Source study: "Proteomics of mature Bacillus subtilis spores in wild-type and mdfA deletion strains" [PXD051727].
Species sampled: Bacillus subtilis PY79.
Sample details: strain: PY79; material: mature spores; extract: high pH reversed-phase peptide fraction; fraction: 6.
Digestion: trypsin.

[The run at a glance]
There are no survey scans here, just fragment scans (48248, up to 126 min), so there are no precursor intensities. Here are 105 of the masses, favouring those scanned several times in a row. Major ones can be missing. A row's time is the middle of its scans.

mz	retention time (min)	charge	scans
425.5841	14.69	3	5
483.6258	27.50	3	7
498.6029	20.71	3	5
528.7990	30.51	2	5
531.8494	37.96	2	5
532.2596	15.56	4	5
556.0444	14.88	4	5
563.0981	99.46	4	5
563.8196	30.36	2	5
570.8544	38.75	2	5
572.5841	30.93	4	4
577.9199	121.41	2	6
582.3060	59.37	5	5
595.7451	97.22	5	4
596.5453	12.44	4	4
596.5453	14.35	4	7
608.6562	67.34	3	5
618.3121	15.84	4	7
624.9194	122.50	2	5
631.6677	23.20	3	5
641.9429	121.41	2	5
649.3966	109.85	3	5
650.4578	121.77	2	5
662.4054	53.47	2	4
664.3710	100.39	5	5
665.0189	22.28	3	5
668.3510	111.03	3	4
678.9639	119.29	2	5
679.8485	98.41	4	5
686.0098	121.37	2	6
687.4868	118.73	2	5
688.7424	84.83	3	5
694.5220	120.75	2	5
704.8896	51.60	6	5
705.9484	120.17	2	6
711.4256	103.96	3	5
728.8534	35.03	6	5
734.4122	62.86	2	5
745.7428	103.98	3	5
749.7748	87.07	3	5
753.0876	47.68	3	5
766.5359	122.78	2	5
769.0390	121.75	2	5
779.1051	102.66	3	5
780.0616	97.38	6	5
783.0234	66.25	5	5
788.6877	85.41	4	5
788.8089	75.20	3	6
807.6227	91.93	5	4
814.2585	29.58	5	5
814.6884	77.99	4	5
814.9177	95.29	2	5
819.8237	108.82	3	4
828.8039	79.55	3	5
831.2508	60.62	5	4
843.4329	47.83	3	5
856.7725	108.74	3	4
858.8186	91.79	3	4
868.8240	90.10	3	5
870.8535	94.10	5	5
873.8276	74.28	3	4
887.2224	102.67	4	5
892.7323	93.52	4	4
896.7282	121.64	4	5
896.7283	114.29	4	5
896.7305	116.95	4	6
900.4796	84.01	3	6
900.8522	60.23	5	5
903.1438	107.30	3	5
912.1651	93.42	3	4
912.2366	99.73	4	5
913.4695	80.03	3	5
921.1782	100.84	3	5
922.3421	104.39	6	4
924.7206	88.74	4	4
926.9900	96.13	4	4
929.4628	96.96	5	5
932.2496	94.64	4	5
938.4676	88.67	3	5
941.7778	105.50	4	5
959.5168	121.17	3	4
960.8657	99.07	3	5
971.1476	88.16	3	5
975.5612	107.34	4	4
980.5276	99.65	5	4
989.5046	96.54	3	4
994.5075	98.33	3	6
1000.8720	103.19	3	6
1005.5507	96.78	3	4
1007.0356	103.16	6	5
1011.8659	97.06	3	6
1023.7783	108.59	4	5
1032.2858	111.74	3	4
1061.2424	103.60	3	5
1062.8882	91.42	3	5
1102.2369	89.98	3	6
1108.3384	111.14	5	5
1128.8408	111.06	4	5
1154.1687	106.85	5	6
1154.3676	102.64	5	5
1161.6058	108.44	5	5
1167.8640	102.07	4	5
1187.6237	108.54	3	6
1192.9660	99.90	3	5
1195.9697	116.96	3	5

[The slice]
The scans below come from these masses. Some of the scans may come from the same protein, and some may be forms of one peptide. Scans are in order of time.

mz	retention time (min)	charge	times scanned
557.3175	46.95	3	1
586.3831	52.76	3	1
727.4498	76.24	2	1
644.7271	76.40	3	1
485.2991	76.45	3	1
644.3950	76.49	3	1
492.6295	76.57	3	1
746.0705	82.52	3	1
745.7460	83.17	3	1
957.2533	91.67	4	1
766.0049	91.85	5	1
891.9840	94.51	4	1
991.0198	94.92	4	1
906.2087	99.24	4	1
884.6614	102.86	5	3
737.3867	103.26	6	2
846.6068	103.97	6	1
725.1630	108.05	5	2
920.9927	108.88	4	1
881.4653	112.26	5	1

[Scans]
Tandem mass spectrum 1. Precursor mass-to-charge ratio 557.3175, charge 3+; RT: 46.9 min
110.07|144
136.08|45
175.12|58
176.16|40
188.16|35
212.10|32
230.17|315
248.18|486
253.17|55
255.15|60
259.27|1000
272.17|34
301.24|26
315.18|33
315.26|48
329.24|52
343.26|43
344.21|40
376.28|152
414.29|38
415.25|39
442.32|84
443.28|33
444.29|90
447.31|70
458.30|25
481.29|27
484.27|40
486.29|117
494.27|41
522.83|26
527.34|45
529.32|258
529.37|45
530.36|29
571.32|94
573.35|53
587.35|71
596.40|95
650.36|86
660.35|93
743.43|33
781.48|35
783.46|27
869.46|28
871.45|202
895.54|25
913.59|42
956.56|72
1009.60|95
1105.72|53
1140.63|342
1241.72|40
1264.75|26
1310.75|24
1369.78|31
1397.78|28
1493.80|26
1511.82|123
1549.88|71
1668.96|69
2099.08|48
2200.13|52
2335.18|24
What each peak is: 175.12: y(1) +R, 272.17: y(2) +P, 660.35: y(5) +PYQ, 871.45: y(7) +PN, 1140.63: y(9) +LR, 343.26: b(1) +[TMT6plex]-I, 414.29: b(2) +A, 529.32: b(3) +D, 1009.60: b(7), 1397.78: b(10) +PYQ, 255.15: y(2)-NH3, 781.48: b(5)-NH3, 315.26: a(1), 1369.78: a(10), 481.29: internal LRPN, 136.08: immonium Y, 230.17: cleaved tag
Candidate: [TMT6plex]-IADLRPNPYQPR at M+1 (0.99)
From: Stage 0 sporulation protein J (spo0J, P26497)

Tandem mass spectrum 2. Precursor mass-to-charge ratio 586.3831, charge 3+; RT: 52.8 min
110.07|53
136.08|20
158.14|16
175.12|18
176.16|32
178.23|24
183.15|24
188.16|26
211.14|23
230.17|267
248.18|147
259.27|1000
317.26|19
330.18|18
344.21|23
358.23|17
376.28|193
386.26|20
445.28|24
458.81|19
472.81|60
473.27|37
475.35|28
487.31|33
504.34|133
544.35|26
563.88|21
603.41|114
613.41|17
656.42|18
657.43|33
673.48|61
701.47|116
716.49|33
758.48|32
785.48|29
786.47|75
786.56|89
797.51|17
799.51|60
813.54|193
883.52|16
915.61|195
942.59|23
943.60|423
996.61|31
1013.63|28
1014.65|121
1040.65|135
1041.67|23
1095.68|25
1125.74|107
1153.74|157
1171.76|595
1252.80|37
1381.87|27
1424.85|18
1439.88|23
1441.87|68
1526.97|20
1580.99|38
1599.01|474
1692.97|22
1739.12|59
What each peak is: 376.28: y(1) +K[TMT6plex], 504.34: y(2) +Q, 603.41: y(3) +V, 716.49: y(4) +L, 813.54: y(5) +P, 942.59: y(6) +E, 344.21: b(1) +[TMT6plex]-N, 701.47: b(2) +K[TMT6plex], 943.60: b(4) +LE, 1040.65: b(5) +P, 1153.74: b(6) +L, 1252.80: b(7) +V, 487.31: y(2)-NH3, 673.48: a(2), 786.56: a(3), 915.61: a(4), 1125.74: a(6), 230.17: cleaved tag
Candidate: [TMT6plex]-NK[TMT6plex]LEPLVQK[TMT6plex] at M+1 (0.99)
From: Stage 0 sporulation protein J (spo0J, P26497)

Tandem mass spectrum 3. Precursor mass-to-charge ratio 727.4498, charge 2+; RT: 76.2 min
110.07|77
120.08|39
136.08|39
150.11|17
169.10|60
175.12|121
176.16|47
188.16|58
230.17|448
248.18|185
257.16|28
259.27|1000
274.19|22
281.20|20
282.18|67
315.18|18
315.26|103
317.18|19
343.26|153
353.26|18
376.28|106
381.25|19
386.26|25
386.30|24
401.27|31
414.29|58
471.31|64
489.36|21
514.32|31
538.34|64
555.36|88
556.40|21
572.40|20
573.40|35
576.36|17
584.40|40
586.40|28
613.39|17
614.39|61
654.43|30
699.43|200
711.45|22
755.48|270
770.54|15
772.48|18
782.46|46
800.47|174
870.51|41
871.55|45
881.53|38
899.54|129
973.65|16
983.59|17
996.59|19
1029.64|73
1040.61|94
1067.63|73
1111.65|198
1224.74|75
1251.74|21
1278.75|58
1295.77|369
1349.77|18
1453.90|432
What each peak is: 175.12: y(1) +R, 274.19: y(2) +V, 555.36: y(5) +PAI, 654.43: y(6) +V, 755.48: y(7) +T, 870.51: y(8) +D, 983.59: y(9) +L, 1040.61: y(10) +G, 1111.65: y(11) +A, 343.26: b(1) +[TMT6plex]-L, 414.29: b(2) +A, 471.31: b(3) +G, 584.40: b(4) +L, 699.43: b(5) +D, 800.47: b(6) +T, 899.54: b(7) +V, 996.59: b(8) +P, 1067.63: b(9) +A, 257.16: y(2)-NH3, 538.34: y(5)-NH3, 782.46: b(6)-H2O, 881.53: b(7)-H2O, 315.26: a(1), 386.30: a(2), 556.40: a(4), 772.48: a(6), 871.55: a(7), 1453.90: prec, 282.18: internal PAI, 381.25: internal VPAI, 230.17: cleaved tag
Candidate: [TMT6plex]-LAGLDTVPAIVR (0.99)
From: Stage 0 sporulation protein J (spo0J, P26497)

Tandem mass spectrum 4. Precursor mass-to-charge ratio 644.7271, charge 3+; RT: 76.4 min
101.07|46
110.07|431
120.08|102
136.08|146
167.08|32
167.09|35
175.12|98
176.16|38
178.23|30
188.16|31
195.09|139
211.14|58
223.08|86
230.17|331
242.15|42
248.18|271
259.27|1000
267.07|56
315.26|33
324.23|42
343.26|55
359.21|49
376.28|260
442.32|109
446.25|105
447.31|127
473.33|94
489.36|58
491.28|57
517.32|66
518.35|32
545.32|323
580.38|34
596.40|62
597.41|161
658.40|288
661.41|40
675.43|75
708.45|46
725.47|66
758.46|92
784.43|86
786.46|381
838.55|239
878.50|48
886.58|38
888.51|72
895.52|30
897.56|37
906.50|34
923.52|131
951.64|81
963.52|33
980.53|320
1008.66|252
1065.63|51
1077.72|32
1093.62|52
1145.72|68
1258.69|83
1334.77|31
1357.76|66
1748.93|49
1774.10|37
What each peak is: 175.12: y(1) +R, 597.41: y(5), 725.47: y(6) +Q, 838.55: y(7) +L, 951.64: y(8) +I, 1008.66: y(9) +G, 1145.72: y(10) +H, 359.21: b(1) +[TMT6plex]-E, 446.25: b(2) +S, 545.32: b(3) +V, 658.40: b(4) +L, 786.46: b(5) +Q, 923.52: b(6) +H, 980.53: b(7) +G, 1093.62: b(8) +I, 1334.77: b(10) +LQ, 580.38: y(5)-NH3, 708.45: y(6)-NH3, 906.50: b(6)-NH3, 517.32: a(3), 758.46: a(5), 895.52: a(6), 1065.63: a(8), 167.09: internal HG-CO, 195.09: internal HG, 211.14: internal PL, 242.15: internal LQ, 324.23: internal PLI, 101.07: immonium Q, 110.07: immonium H, 230.17: cleaved tag
Candidate: [TMT6plex]-ESVLQHGILQPLIVR at M+1 (0.99)
From: Stage 0 sporulation protein J (spo0J, P26497)

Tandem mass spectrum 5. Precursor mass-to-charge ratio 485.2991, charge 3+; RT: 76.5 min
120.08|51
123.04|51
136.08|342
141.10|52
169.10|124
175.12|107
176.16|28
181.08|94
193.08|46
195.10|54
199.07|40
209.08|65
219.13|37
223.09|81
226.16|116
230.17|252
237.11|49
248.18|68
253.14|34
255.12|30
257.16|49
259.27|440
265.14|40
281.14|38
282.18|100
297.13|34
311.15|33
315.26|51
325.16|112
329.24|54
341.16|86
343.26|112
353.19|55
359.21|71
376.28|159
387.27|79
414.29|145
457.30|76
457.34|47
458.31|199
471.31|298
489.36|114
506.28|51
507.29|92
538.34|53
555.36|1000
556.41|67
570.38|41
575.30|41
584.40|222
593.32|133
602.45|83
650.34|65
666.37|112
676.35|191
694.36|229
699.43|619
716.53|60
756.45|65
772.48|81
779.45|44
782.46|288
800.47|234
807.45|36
Same neutral mass as scan 3, in a different charge state and at about the same time. The peaks in common include that scan's b(1), b(2), b(3), b(4), b(5), b(6), y(1) and y(5).
What each peak is: 175.12: y(1) +R, 387.27: y(3) +IV, 458.31: y(4) +A, 555.36: y(5) +P, 343.26: b(1) +[TMT6plex]-L, 414.29: b(2) +A, 471.31: b(3) +G, 584.40: b(4) +L, 699.43: b(5) +D, 800.47: b(6) +T, 257.16: y(2)-NH3, 538.34: y(5)-NH3, 782.46: b(6)-H2O, 315.26: a(1), 556.41: a(4), 772.48: a(6), 141.10: internal PA-CO, 169.10: internal PA, 282.18: internal PAI, 230.17: cleaved tag
Candidate: [TMT6plex]-LAGLDTVPAIVR (0.90)
From: Stage 0 sporulation protein J (spo0J, P26497)

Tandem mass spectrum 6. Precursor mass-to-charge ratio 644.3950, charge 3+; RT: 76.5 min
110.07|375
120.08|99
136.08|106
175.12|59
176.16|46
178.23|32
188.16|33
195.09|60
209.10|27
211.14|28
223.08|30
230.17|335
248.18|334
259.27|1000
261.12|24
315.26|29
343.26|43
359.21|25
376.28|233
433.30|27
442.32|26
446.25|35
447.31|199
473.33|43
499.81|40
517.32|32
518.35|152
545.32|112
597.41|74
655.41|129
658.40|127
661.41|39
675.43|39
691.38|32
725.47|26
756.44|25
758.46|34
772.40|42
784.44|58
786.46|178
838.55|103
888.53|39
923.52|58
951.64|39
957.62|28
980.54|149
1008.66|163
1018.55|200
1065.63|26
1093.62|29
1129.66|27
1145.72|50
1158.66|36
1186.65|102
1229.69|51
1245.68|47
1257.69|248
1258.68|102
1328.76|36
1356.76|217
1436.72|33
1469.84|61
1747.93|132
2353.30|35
What each peak is: 175.12: y(1) +R, 597.41: y(5), 725.47: y(6) +Q, 838.55: y(7) +L, 951.64: y(8) +I, 1008.66: y(9) +G, 1145.72: y(10) +H, 359.21: b(1) +[TMT6plex]-E, 446.25: b(2) +S, 545.32: b(3) +V, 658.40: b(4) +L, 786.46: b(5) +Q, 923.52: b(6) +H, 980.54: b(7) +G, 1093.62: b(8) +I, 517.32: a(3), 758.46: a(5), 1065.63: a(8), 110.07: immonium H, 230.17: cleaved tag
Candidate: [TMT6plex]-ESVLQHGILQPLIVR (0.99)
From: Stage 0 sporulation protein J (spo0J, P26497)

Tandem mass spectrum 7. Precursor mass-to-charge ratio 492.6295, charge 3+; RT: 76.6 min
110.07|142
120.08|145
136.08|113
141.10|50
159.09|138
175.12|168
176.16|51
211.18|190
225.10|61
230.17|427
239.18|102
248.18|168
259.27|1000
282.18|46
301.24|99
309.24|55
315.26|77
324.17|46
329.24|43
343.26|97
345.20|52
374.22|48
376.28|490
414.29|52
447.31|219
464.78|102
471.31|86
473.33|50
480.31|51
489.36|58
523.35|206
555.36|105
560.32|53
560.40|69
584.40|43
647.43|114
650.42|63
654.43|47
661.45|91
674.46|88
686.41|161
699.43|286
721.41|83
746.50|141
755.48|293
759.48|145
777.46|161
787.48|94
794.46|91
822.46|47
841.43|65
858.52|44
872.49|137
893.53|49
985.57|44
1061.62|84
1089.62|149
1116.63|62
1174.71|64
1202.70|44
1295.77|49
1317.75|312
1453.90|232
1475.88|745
What each peak is: 175.12: y(1) +R, 555.36: y(5), 654.43: y(6) +V, 755.48: y(7) +T, 343.26: b(1) +[TMT6plex]-L, 414.29: b(2) +A, 471.31: b(3) +G, 584.40: b(4) +L, 721.41: b(5) +D[Cation:Na], 822.46: b(6) +T, 1089.62: b(9) +VPA, 1202.70: b(10) +I, 315.26: a(1), 794.46: a(6), 1061.62: a(9), 1174.71: a(10), 1475.88: prec, 230.17: cleaved tag
Candidate: [TMT6plex]-LAGLDTVPAIVR, carrying a sodium ion in place of a proton (+21.982 Da) at an undetermined site (0.40)
From: Stage 0 sporulation protein J (spo0J, P26497), if the peptide is right

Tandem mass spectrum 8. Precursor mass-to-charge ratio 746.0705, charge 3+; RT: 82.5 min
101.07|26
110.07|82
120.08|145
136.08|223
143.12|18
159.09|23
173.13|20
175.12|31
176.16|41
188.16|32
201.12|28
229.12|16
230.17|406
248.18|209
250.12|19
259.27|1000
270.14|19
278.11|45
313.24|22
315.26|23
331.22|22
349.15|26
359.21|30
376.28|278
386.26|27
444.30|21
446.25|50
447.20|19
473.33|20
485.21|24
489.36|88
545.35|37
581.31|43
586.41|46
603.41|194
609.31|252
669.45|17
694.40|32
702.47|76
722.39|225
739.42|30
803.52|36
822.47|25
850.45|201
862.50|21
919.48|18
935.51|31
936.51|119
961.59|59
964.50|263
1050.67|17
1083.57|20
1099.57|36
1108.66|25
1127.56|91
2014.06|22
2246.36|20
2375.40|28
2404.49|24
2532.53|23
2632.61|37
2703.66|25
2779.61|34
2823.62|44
What each peak is: 376.28: y(1) +K[TMT6plex], 489.36: y(2) +I, 603.41: y(3) +N, 702.47: y(4) +V, 803.52: y(5) +T, 961.59: y(7) +GT, 1108.66: y(8) +F, 359.21: b(1) +[TMT6plex]-E, 446.25: b(2) +S, 609.31: b(3) +Y, 722.39: b(4) +L, 850.45: b(5) +Q, 964.50: b(6) +N, 1127.56: b(7) +Y, 331.22: a(1), 581.31: a(3), 694.40: a(4), 1099.57: a(7), 173.13: internal TV-CO, 201.12: internal TV, 250.12: internal NY-CO, 278.11: internal NY, 101.07: immonium Q, 120.08: immonium F, 136.08: immonium Y, 230.17: cleaved tag
Candidate: [TMT6plex]-ESYLQNYFGTTVNIK[TMT6plex] at M+1 (0.99)
From: Stage 0 sporulation protein J (spo0J, P26497)

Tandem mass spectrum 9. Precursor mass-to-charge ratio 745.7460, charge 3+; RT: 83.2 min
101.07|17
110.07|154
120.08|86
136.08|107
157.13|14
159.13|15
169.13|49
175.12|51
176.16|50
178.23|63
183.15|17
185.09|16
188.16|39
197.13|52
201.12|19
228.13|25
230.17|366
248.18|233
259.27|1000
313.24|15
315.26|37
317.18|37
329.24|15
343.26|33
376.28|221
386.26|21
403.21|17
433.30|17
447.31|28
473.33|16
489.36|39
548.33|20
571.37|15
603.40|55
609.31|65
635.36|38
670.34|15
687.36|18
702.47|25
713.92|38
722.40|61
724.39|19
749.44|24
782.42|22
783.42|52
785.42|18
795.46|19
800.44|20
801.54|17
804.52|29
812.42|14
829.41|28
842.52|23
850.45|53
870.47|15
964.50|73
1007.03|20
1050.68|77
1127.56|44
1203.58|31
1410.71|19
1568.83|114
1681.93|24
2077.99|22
What each peak is: 376.28: y(1) +K[TMT6plex], 489.36: y(2) +I, 603.40: y(3) +N, 702.47: y(4) +V, 609.31: b(3) +[TMT6plex]-ESY, 722.40: b(4) +L, 850.45: b(5) +Q, 964.50: b(6) +N, 1127.56: b(7) +Y, 101.07: immonium Q, 120.08: immonium F, 136.08: immonium Y, 230.17: cleaved tag
Candidate: [TMT6plex]-ESYLQNYFGTTVNIK[TMT6plex] (0.90)
From: Stage 0 sporulation protein J (spo0J, P26497)

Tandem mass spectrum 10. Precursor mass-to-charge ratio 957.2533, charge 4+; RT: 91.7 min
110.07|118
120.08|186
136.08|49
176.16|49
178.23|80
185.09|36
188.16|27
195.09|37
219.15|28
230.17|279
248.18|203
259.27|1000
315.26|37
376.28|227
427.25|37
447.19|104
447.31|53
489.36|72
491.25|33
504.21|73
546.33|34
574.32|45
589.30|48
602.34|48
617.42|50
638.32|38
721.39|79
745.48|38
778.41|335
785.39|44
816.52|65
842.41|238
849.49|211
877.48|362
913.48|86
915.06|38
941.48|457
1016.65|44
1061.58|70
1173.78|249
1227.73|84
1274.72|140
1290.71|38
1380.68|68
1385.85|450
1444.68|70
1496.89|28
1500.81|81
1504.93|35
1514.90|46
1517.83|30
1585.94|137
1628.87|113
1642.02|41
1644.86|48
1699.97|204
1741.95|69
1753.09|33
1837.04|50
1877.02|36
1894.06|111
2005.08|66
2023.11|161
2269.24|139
What each peak is: 376.28: y(1) +K[TMT6plex], 489.36: y(2) +I, 617.42: y(3) +Q, 745.48: y(4) +Q, 816.52: y(5) +A, 1173.78: y(6) +K[TMT6plex], 1385.85: y(8) +PD, 1514.90: y(9) +E, 1585.94: y(10) +A, 1699.97: y(11) +N, 1837.04: y(12) +H, 1894.06: y(13) +G, 2023.11: y(14) +E, 2269.24: y(16) +FV, 491.25: b(2) +[TMT6plex]-M[Oxidation]N, 638.32: b(3) +F, 785.39: b(4) +F, 842.41: b(5) +G, 941.48: b(6) +V, 1444.68: b(11), 1496.89: y(9)-H2O, 1877.02: y(13)-NH3, 2005.08: y(14)-H2O, 427.25: b(2)-CH4SO, 574.32: b(3)-CH4SO, 721.39: b(4)-CH4SO, 778.41: b(5)-CH4SO, 877.48: b(6)-CH4SO, 1380.68: b(11)-CH4SO, 913.48: a(6), 185.09: internal PS, 195.09: internal GH, 447.19: internal PSFD, 504.21: internal PSFDG, 110.07: immonium H, 120.08: immonium F, 230.17: cleaved tag
Candidate: [TMT6plex]-M[Oxidation]NFFGVPSFDGIFVEGHNAEPDK[TMT6plex]AQQIK[TMT6plex] (0.99)
From: FMN-dependent NADH:quinone oxidoreductase 2 (azoR2, O32224)

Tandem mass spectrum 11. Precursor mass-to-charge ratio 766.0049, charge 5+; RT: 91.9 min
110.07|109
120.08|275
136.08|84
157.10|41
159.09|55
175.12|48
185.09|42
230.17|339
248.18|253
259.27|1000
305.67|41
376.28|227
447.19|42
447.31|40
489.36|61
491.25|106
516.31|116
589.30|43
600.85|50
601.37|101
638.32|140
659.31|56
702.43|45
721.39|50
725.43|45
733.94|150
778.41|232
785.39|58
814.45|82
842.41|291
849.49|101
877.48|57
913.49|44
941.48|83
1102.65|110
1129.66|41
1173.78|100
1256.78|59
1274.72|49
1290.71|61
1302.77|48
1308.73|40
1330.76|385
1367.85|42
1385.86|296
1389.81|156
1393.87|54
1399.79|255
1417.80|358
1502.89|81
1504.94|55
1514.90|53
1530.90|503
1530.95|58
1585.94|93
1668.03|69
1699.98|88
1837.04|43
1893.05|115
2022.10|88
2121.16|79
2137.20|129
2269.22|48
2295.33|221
The same neutral mass as scan 10, in a different charge state and at about the same time. Shared peaks include that scan's y(1), y(2), y(6), y(8), y(9), y(10), y(11) and y(12).
What each peak is: 376.28: y(1) +K[TMT6plex], 489.36: y(2) +I, 1173.78: y(6), 1385.86: y(8) +PD, 1514.90: y(9) +E, 1585.94: y(10) +A, 1699.98: y(11) +N, 1837.04: y(12) +H, 491.25: b(2) +[TMT6plex]-M[Oxidation]N, 638.32: b(3) +F, 785.39: b(4) +F, 842.41: b(5) +G, 941.48: b(6) +V, 1367.85: y(8)-H2O, 721.39: b(4)-CH4SO, 778.41: b(5)-CH4SO, 877.48: b(6)-CH4SO, 447.19: internal PSFD, 110.07: immonium H, 120.08: immonium F, 230.17: cleaved tag
Candidate: [TMT6plex]-M[Oxidation]NFFGVPSFDGIFVEGHNAEPDK[TMT6plex]AQQIK[TMT6plex] (0.99)
From: FMN-dependent NADH:quinone oxidoreductase 2 (azoR2, O32224)

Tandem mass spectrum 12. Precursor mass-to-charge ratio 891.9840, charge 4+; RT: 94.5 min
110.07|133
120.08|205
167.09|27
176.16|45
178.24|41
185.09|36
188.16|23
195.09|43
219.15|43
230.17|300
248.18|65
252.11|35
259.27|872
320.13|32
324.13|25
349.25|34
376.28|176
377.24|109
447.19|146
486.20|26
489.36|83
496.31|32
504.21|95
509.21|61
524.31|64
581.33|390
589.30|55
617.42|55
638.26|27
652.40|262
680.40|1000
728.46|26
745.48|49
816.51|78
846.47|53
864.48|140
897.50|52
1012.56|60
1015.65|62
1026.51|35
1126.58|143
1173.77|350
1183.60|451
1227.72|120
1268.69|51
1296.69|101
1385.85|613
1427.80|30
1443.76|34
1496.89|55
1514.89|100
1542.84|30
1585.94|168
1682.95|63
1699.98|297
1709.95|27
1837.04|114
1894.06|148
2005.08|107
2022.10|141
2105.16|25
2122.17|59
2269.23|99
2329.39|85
Relative to scan 10, the neutral mass is about 261.08 Da lighter. The peaks in common include scan 10's y(6), y(8), y(9), y(10), y(11), y(12), y(13) and y(16). Shifted by that mass: scan 10's b(3) to 377.24 (b(1) here), b(4) to 524.31 (b(2) here), b(5) to 581.33 (b(3) here), b(6) to 680.40 (b(4) here), b(11) to 1183.60 (b(9) here).
What each peak is: 376.28: y(1) +K[TMT6plex], 489.36: y(2) +I, 617.42: y(3) +Q, 745.48: y(4) +Q, 816.51: y(5) +A, 1173.77: y(6) +K[TMT6plex], 1385.85: y(8) +PD, 1514.89: y(9) +E, 1585.94: y(10) +A, 1699.98: y(11) +N, 1837.04: y(12) +H, 1894.06: y(13) +G, 2122.17: y(15) +VE, 2269.23: y(16) +F, 377.24: b(1) +[TMT6plex]-F, 524.31: b(2) +F, 581.33: b(3) +G, 680.40: b(4) +V, 864.48: b(6) +PS, 1126.58: b(8) +FD, 1183.60: b(9) +G, 1296.69: b(10) +I, 1443.76: b(11) +F, 728.46: y(4)-NH3, 1496.89: y(9)-H2O, 1682.95: y(11)-NH3, 2005.08: y(14)-H2O, 2105.16: y(15)-NH3, 1268.69: y(19)-H2O(2+), 846.47: b(6)-H2O, 349.25: a(1), 496.31: a(2), 652.40: a(4), 167.09: internal GH-CO, 185.09: internal PS, 195.09: internal GH, 252.11: internal HN, 320.13: internal FDG, 324.13: internal EGH, 447.19: internal PSFD, 504.21: internal PSFDG, 897.50: internal PDK[TMT6plex]AQQ, 110.07: immonium H, 120.08: immonium F, 230.17: cleaved tag
Candidate: [TMT6plex]-FFGVPSFDGIFVEGHNAEPDK[TMT6plex]AQQIK[TMT6plex] (0.99)
From: FMN-dependent NADH:quinone oxidoreductase 2 (azoR2, O32224)

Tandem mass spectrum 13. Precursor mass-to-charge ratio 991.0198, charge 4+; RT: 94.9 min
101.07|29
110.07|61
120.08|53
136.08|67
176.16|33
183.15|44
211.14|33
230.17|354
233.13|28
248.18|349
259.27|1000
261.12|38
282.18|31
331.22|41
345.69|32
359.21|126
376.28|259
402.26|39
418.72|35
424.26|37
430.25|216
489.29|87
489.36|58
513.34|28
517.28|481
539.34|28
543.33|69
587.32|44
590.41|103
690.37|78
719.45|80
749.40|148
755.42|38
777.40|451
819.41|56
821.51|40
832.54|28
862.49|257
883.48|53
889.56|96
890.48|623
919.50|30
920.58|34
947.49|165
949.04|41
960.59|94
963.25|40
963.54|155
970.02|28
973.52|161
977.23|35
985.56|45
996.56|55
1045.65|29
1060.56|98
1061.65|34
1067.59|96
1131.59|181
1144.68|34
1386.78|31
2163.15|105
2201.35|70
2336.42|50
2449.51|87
What each peak is: no ion series assigned
Candidate: unknown

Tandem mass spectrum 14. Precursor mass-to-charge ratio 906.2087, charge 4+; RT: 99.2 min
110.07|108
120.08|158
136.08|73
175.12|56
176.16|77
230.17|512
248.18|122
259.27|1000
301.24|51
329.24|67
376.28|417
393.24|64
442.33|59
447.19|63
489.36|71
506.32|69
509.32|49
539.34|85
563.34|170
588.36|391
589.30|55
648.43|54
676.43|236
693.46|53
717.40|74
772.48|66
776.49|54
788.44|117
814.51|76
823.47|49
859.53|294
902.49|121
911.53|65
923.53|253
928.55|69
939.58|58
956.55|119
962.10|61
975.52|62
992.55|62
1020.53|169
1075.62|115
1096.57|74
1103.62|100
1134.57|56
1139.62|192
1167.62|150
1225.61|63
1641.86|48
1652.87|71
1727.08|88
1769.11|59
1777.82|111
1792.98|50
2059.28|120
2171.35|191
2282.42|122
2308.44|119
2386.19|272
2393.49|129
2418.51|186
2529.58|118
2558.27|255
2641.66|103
What each peak is: 376.28: y(1) +K[TMT6plex], 588.36: y(3) +PD, 717.40: y(4) +E, 788.44: y(5) +A, 902.49: y(6) +N, 1096.57: y(8) +GH, 1225.61: y(9) +E, 1641.86: y(13), 393.24: b(1) +[TMT6plex]-Y, 506.32: b(2) +I, 563.34: b(3) +G, 676.43: b(4) +I, 823.47: b(5) +M[Oxidation], 1167.62: b(8)-CH4SO, 648.43: a(4), 447.19: internal PSFD, 110.07: immonium H, 120.08: immonium F, 136.08: immonium Y, 230.17: cleaved tag
Candidate: [TMT6plex]-YIGIM[Oxidation]M[Oxidation]NFFGVPSFDGIFVEGHNAEPDK[TMT6plex] (0.90)
From: FMN-dependent NADH:quinone oxidoreductase 2 (azoR2, O32224)

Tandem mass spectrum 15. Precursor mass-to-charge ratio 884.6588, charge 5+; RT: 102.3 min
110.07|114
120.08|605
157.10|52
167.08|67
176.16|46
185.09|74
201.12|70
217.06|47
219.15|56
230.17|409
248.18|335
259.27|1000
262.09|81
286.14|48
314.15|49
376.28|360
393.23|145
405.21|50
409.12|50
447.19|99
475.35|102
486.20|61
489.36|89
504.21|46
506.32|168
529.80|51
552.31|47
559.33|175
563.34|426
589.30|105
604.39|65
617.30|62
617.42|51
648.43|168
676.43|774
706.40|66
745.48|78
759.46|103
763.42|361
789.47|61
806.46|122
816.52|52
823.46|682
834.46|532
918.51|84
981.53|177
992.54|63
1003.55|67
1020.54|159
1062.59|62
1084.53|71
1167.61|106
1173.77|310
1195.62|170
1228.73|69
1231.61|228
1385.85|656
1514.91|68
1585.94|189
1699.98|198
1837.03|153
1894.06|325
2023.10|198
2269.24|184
Compared with scan 11, this peptide measures about 593.27 Da heavier. Recurring here: scan 11's y(1), y(2), y(6), y(8), y(9), y(10), y(11) and y(12). Shifted by that mass: scan 11's b(2) to 1084.53 (b(7) here), b(3) to 1231.61 (b(8) here).
What each peak is: 376.28: y(1) +K[TMT6plex], 489.36: y(2) +I, 617.42: y(3) +Q, 745.48: y(4) +Q, 816.52: y(5) +A, 1173.77: y(6) +K[TMT6plex], 1385.85: y(8) +PD, 1514.91: y(9) +E, 1585.94: y(10) +A, 1699.98: y(11) +N, 1837.03: y(12) +H, 1894.06: y(13) +G, 2023.10: y(14) +E, 2269.24: y(16) +FV, 393.23: b(1) +[TMT6plex]-Y, 506.32: b(2) +I, 563.34: b(3) +G, 676.43: b(4) +I, 823.46: b(5) +M[Oxidation], 1084.53: b(7) +M[Oxidation]N, 1231.61: b(8) +F, 1003.55: y(14)-NH3(2+), 759.46: b(5)-CH4SO, 1020.54: b(7)-CH4SO, 1167.61: b(8)-CH4SO, 648.43: a(4), 157.10: internal GV, 167.08: internal PS-H2O, 185.09: internal PS, 262.09: internal M[Oxidation]N, 286.14: internal DGI, 409.12: internal M[Oxidation]M[Oxidation]N, 447.19: internal PSFD, 504.21: internal PSFDG, 617.30: internal PSFDGI, 110.07: immonium H, 120.08: immonium F, 230.17: cleaved tag
Candidate: [TMT6plex]-YIGIM[Oxidation]M[Oxidation]NFFGVPSFDGIFVEGHNAEPDK[TMT6plex]AQQIK[TMT6plex] (0.99)
From: FMN-dependent NADH:quinone oxidoreductase 2 (azoR2, O32224)

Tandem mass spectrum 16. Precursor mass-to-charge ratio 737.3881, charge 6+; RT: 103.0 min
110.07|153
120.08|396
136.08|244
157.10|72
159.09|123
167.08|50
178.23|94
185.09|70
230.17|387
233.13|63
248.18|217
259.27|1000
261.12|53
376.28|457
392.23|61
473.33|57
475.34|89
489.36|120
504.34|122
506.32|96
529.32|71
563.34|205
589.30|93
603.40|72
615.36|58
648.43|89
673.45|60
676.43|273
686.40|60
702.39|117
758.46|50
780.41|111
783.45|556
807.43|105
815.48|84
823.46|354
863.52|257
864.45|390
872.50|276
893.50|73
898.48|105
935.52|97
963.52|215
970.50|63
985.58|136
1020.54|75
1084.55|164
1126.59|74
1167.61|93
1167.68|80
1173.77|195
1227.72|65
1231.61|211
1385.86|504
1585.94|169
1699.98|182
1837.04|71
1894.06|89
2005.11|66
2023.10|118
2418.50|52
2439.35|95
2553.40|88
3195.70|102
The same neutral mass as scan 15, in a different charge state. Shared peaks include scan 15's y(2), y(6), y(8), y(10), y(11), y(12), y(13) and y(14).
What each peak is: 376.28: y(1) +K[TMT6plex], 489.36: y(2) +I, 1173.77: y(6), 1385.86: y(8) +PD, 1585.94: y(10) +AE, 529.32: y(10)(3+), 1699.98: y(11) +N, 1837.04: y(12) +H, 1894.06: y(13) +G, 2023.10: y(14) +E, 2439.35: y(18), 506.32: b(2) +[TMT6plex]-YI, 563.34: b(3) +G, 676.43: b(4) +I, 823.46: b(5) +M[Oxidation], 970.50: b(6) +M[Oxidation], 1231.61: b(8) +NF, 2005.11: y(14)-H2O, 1020.54: b(7)-CH4SO, 1167.61: b(8)-CH4SO, 648.43: a(4), 157.10: internal GV, 167.08: internal PS-H2O, 185.09: internal PS, 110.07: immonium H, 120.08: immonium F, 136.08: immonium Y, 230.17: cleaved tag
Candidate: [TMT6plex]-YIGIM[Oxidation]M[Oxidation]NFFGVPSFDGIFVEGHNAEPDK[TMT6plex]AQQIK[TMT6plex] (0.99)
From: FMN-dependent NADH:quinone oxidoreductase 2 (azoR2, O32224)

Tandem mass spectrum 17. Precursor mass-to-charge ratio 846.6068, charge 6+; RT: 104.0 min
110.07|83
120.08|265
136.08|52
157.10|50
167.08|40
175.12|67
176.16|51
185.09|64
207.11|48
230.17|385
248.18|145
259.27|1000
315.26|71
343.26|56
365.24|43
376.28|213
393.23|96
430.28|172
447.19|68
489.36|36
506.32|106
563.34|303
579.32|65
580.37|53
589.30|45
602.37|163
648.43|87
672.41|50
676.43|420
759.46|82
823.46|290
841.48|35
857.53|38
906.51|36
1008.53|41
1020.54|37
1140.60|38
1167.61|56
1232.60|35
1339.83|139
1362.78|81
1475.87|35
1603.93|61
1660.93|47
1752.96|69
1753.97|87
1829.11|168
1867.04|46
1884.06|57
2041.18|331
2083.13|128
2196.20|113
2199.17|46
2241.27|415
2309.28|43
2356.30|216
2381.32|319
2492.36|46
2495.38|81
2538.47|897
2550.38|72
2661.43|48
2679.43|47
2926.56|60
Against scan 16, this peptide measures about 655.31 Da heavier. Shared peaks include scan 16's b(2), b(3), b(4) and b(5). Moved by the same mass: that scan's y(6) to 1829.11 (y(12) here), y(8) to 2041.18 (y(14) here), y(10) to 2241.27 (y(16) here), y(12) to 2492.36 (y(18) here).
What each peak is: 175.12: y(1) +R, 430.28: y(4) +AIA, 1829.11: y(12), 2041.18: y(14) +PD, 2241.27: y(16) +AE, 2492.36: y(18) +HN, 393.23: b(1) +[TMT6plex]-Y, 506.32: b(2) +I, 563.34: b(3) +G, 676.43: b(4) +I, 823.46: b(5) +M[Oxidation], 759.46: b(5)-CH4SO, 1020.54: b(7)-CH4SO, 1167.61: b(8)-CH4SO, 365.24: a(1), 648.43: a(4), 447.19: internal PSFD, 110.07: immonium H, 120.08: immonium F, 136.08: immonium Y, 230.17: cleaved tag
Candidate: [TMT6plex]-YIGIM[Oxidation]M[Oxidation]NFFGVPSFDGIFVEGHNAEPDK[TMT6plex]AQQIK[TMT6plex]EDAIAR (0.90)
From: FMN-dependent NADH:quinone oxidoreductase 2 (azoR2, O32224)

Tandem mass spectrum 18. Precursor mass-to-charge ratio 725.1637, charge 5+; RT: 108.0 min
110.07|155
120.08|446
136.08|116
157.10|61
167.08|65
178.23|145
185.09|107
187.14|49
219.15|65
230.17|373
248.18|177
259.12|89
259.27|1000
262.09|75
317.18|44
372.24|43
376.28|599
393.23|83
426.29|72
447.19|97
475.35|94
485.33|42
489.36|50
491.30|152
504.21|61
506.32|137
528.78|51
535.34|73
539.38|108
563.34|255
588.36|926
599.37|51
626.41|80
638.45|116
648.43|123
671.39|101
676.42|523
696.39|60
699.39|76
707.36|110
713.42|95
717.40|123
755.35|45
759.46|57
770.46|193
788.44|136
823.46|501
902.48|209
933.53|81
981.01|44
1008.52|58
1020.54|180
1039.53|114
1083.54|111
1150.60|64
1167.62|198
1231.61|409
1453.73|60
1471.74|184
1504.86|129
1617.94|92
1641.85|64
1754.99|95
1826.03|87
The same neutral mass as scan 14, at another charge, but 9 min later. Recurring here: that scan's b(4), b(5), y(1), y(3), y(4), y(5), y(6) and y(13).
What each peak is: 376.28: y(1) +K[TMT6plex], 491.30: y(2) +D, 588.36: y(3) +P, 717.40: y(4) +E, 788.44: y(5) +A, 902.48: y(6) +N, 1471.74: y(11), 1641.85: y(13) +GI, 393.23: b(1) +[TMT6plex]-Y, 506.32: b(2) +I, 563.34: b(3) +G, 676.42: b(4) +I, 823.46: b(5) +M[Oxidation], 1231.61: b(8) +M[Oxidation]NF, 699.39: y(4)-H2O, 1453.73: y(11)-H2O, 759.46: b(5)-CH4SO, 1020.54: b(7)-CH4SO, 1167.62: b(8)-CH4SO, 535.34: a(3), 648.43: a(4), 157.10: internal GV, 167.08: internal PS-H2O, 185.09: internal PS, 262.09: internal M[Oxidation]N, 447.19: internal PSFD, 504.21: internal PSFDG, 110.07: immonium H, 120.08: immonium F, 136.08: immonium Y, 230.17: cleaved tag
Candidate: [TMT6plex]-YIGIM[Oxidation]M[Oxidation]NFFGVPSFDGIFVEGHNAEPDK[TMT6plex] (0.99)
From: FMN-dependent NADH:quinone oxidoreductase 2 (azoR2, O32224)

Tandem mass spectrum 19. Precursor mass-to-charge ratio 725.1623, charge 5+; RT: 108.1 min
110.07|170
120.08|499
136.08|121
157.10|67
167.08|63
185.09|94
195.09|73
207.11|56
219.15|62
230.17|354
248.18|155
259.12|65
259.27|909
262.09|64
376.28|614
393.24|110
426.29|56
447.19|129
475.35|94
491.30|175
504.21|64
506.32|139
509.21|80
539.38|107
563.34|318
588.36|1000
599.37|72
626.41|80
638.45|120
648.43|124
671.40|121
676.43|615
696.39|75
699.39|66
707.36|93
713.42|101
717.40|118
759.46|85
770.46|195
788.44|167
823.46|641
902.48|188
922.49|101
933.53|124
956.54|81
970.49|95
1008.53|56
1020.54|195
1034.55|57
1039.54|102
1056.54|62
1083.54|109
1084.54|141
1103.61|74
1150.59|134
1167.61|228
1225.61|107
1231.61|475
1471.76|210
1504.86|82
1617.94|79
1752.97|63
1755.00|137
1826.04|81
Same precursor as scan 18 and at about the same time. Shared peaks include that scan's b(5), b(8), y(1), y(2), y(3), y(4), y(5) and y(6).
What each peak is: 376.28: y(1) +K[TMT6plex], 491.30: y(2) +D, 588.36: y(3) +P, 717.40: y(4) +E, 788.44: y(5) +A, 902.48: y(6) +N, 1039.54: y(7) +H, 1225.61: y(9) +EG, 393.24: b(1) +[TMT6plex]-Y, 506.32: b(2) +I, 563.34: b(3) +G, 676.43: b(4) +I, 823.46: b(5) +M[Oxidation], 970.49: b(6) +M[Oxidation], 1084.54: b(7) +N, 1231.61: b(8) +F, 699.39: y(4)-H2O, 759.46: b(5)-CH4SO, 1020.54: b(7)-CH4SO, 1167.61: b(8)-CH4SO, 648.43: a(4), 1056.54: a(7), 157.10: internal GV, 167.08: internal PS-H2O, 185.09: internal PS, 195.09: internal GH, 262.09: internal M[Oxidation]N, 447.19: internal PSFD, 504.21: internal PSFDG, 110.07: immonium H, 120.08: immonium F, 136.08: immonium Y, 230.17: cleaved tag
Candidate: [TMT6plex]-YIGIM[Oxidation]M[Oxidation]NFFGVPSFDGIFVEGHNAEPDK[TMT6plex] (0.99)
From: FMN-dependent NADH:quinone oxidoreductase 2 (azoR2, O32224)

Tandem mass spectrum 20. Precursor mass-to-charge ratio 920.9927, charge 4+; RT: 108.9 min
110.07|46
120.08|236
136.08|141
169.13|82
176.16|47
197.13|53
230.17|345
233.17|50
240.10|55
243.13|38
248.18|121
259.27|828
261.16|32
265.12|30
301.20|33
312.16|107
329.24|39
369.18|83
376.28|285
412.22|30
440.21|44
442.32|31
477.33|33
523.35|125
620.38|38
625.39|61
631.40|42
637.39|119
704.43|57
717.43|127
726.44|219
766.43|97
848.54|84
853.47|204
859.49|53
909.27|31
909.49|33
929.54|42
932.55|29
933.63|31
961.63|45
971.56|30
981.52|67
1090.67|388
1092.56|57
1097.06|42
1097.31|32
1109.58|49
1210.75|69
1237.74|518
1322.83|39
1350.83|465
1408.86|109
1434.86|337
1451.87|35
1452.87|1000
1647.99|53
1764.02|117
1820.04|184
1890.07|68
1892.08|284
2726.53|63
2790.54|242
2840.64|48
What each peak is: 376.28: y(1) +K[TMT6plex], 523.35: y(2) +F, 637.39: y(3) +N, 766.43: y(4) +E, 853.47: y(5) +S, 981.52: y(6) +Q, 1109.58: y(7) +Q, 848.54: b(3) +[TMT6plex]-K[TMT6plex]FN, 961.63: b(4) +I, 1090.67: b(5) +E, 1237.74: b(6) +F, 1350.83: b(7) +I, 1451.87: b(8) +T, 726.44: b(8)(2+), 1647.99: b(10) +PV, 1820.04: b(12) +DG, 1092.56: y(7)-NH3, 717.43: b(8)-H2O(2+), 933.63: a(4), 1322.83: a(7), 169.13: internal PV-CO, 197.13: internal PV, 233.17: internal FI-CO, 243.13: internal IE, 261.16: internal FI, 312.16: internal PVD, 369.18: internal PVDG, 440.21: internal PVDGA, 120.08: immonium F, 136.08: immonium Y, 230.17: cleaved tag
Candidate: [TMT6plex]-K[TMT6plex]FNIEFITPVDGAFLEYEQQSENFK[TMT6plex] (0.99)
From: DNA-directed RNA polymerase subunit epsilon (rpoY, O31718)

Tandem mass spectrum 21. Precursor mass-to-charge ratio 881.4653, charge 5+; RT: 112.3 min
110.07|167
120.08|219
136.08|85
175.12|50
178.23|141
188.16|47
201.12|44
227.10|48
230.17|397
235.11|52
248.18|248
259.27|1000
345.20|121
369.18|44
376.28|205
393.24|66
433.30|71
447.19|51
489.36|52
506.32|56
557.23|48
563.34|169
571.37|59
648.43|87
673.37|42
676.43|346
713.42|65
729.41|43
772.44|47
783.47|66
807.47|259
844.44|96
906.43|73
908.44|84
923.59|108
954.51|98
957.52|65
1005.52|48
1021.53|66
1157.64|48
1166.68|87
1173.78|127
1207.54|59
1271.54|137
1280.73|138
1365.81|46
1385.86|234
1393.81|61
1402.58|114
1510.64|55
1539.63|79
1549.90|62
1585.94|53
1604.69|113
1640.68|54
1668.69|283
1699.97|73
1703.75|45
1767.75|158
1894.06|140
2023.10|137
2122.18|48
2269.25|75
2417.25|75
Compared with scan 15, this peptide measures about 15.97 Da lighter. Shared peaks include that scan's y(2), y(6), y(8), y(10), y(11), y(13), y(14) and y(16).
What each peak is: 376.28: y(1) +K[TMT6plex], 489.36: y(2) +I, 1173.78: y(6), 1385.86: y(8) +PD, 1585.94: y(10) +AE, 1699.97: y(11) +N, 1894.06: y(13) +GH, 2023.10: y(14) +E, 2122.18: y(15) +V, 2269.25: y(16) +F, 393.24: b(1) +[TMT6plex]-Y, 506.32: b(2) +I, 563.34: b(3) +G, 676.43: b(4) +I, 807.47: b(5) +M, 954.51: b(6) +M[Oxidation], 648.43: a(4), 447.19: internal PSFD, 110.07: immonium H, 120.08: immonium F, 136.08: immonium Y, 230.17: cleaved tag
Candidate: [TMT6plex]-YIGIMM[Oxidation]NFFGVPSFDGIFVEGHNAEPDK[TMT6plex]AQQIK[TMT6plex] (0.98)
From: FMN-dependent NADH:quinone oxidoreductase 2 (azoR2, O32224)

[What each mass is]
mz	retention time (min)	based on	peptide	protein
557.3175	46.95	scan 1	[TMT6plex]-IADLRPNPYQPR at M+1	spo0J
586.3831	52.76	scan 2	[TMT6plex]-NK[TMT6plex]LEPLVQK[TMT6plex] at M+1	spo0J
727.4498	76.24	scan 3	[TMT6plex]-LAGLDTVPAIVR	spo0J
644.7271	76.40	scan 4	[TMT6plex]-ESVLQHGILQPLIVR at M+1	spo0J
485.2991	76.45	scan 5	[TMT6plex]-LAGLDTVPAIVR	spo0J
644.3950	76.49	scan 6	[TMT6plex]-ESVLQHGILQPLIVR	spo0J
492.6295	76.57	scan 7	[TMT6plex]-LAGLDTVPAIVR + a sodium ion in place of a proton (+21.982 Da) (site open) (only a guess)	spo0J, if the peptide is right
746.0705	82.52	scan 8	[TMT6plex]-ESYLQNYFGTTVNIK[TMT6plex] at M+1	spo0J
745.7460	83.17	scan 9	[TMT6plex]-ESYLQNYFGTTVNIK[TMT6plex]	spo0J
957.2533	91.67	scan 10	[TMT6plex]-M[Oxidation]NFFGVPSFDGIFVEGHNAEPDK[TMT6plex]AQQIK[TMT6plex]	azoR2
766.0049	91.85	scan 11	[TMT6plex]-M[Oxidation]NFFGVPSFDGIFVEGHNAEPDK[TMT6plex]AQQIK[TMT6plex]	azoR2
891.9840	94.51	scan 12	[TMT6plex]-FFGVPSFDGIFVEGHNAEPDK[TMT6plex]AQQIK[TMT6plex]	azoR2
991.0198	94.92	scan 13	unknown	-
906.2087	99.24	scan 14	[TMT6plex]-YIGIM[Oxidation]M[Oxidation]NFFGVPSFDGIFVEGHNAEPDK[TMT6plex]	azoR2
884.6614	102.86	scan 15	[TMT6plex]-YIGIM[Oxidation]M[Oxidation]NFFGVPSFDGIFVEGHNAEPDK[TMT6plex]AQQIK[TMT6plex]	azoR2
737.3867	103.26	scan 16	[TMT6plex]-YIGIM[Oxidation]M[Oxidation]NFFGVPSFDGIFVEGHNAEPDK[TMT6plex]AQQIK[TMT6plex]	azoR2
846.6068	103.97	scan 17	[TMT6plex]-YIGIM[Oxidation]M[Oxidation]NFFGVPSFDGIFVEGHNAEPDK[TMT6plex]AQQIK[TMT6plex]EDAIAR	azoR2
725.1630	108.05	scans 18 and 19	[TMT6plex]-YIGIM[Oxidation]M[Oxidation]NFFGVPSFDGIFVEGHNAEPDK[TMT6plex]	azoR2
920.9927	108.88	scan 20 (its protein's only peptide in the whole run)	[TMT6plex]-K[TMT6plex]FNIEFITPVDGAFLEYEQQSENFK[TMT6plex]	rpoY (rests on one peptide)
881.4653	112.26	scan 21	[TMT6plex]-YIGIMM[Oxidation]NFFGVPSFDGIFVEGHNAEPDK[TMT6plex]AQQIK[TMT6plex]	azoR2

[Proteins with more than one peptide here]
- Scans 1, 2, 3, 4, 5, 6, 8 and 9: 5 peptides of Stage 0 sporulation protein J (spo0J, P26497). These scans cover residues 28-39, 52-66, 86-97, 189-197 and 238-252 of its 282 residues. Scan 7 may belong here too.
- Scans 10, 11, 12, 14, 15, 16, 17, 18, 19 and 21: 5 peptides of FMN-dependent NADH:quinone oxidoreductase 2 (azoR2, O32224). These scans cover residues 165-203 of its 211 residues.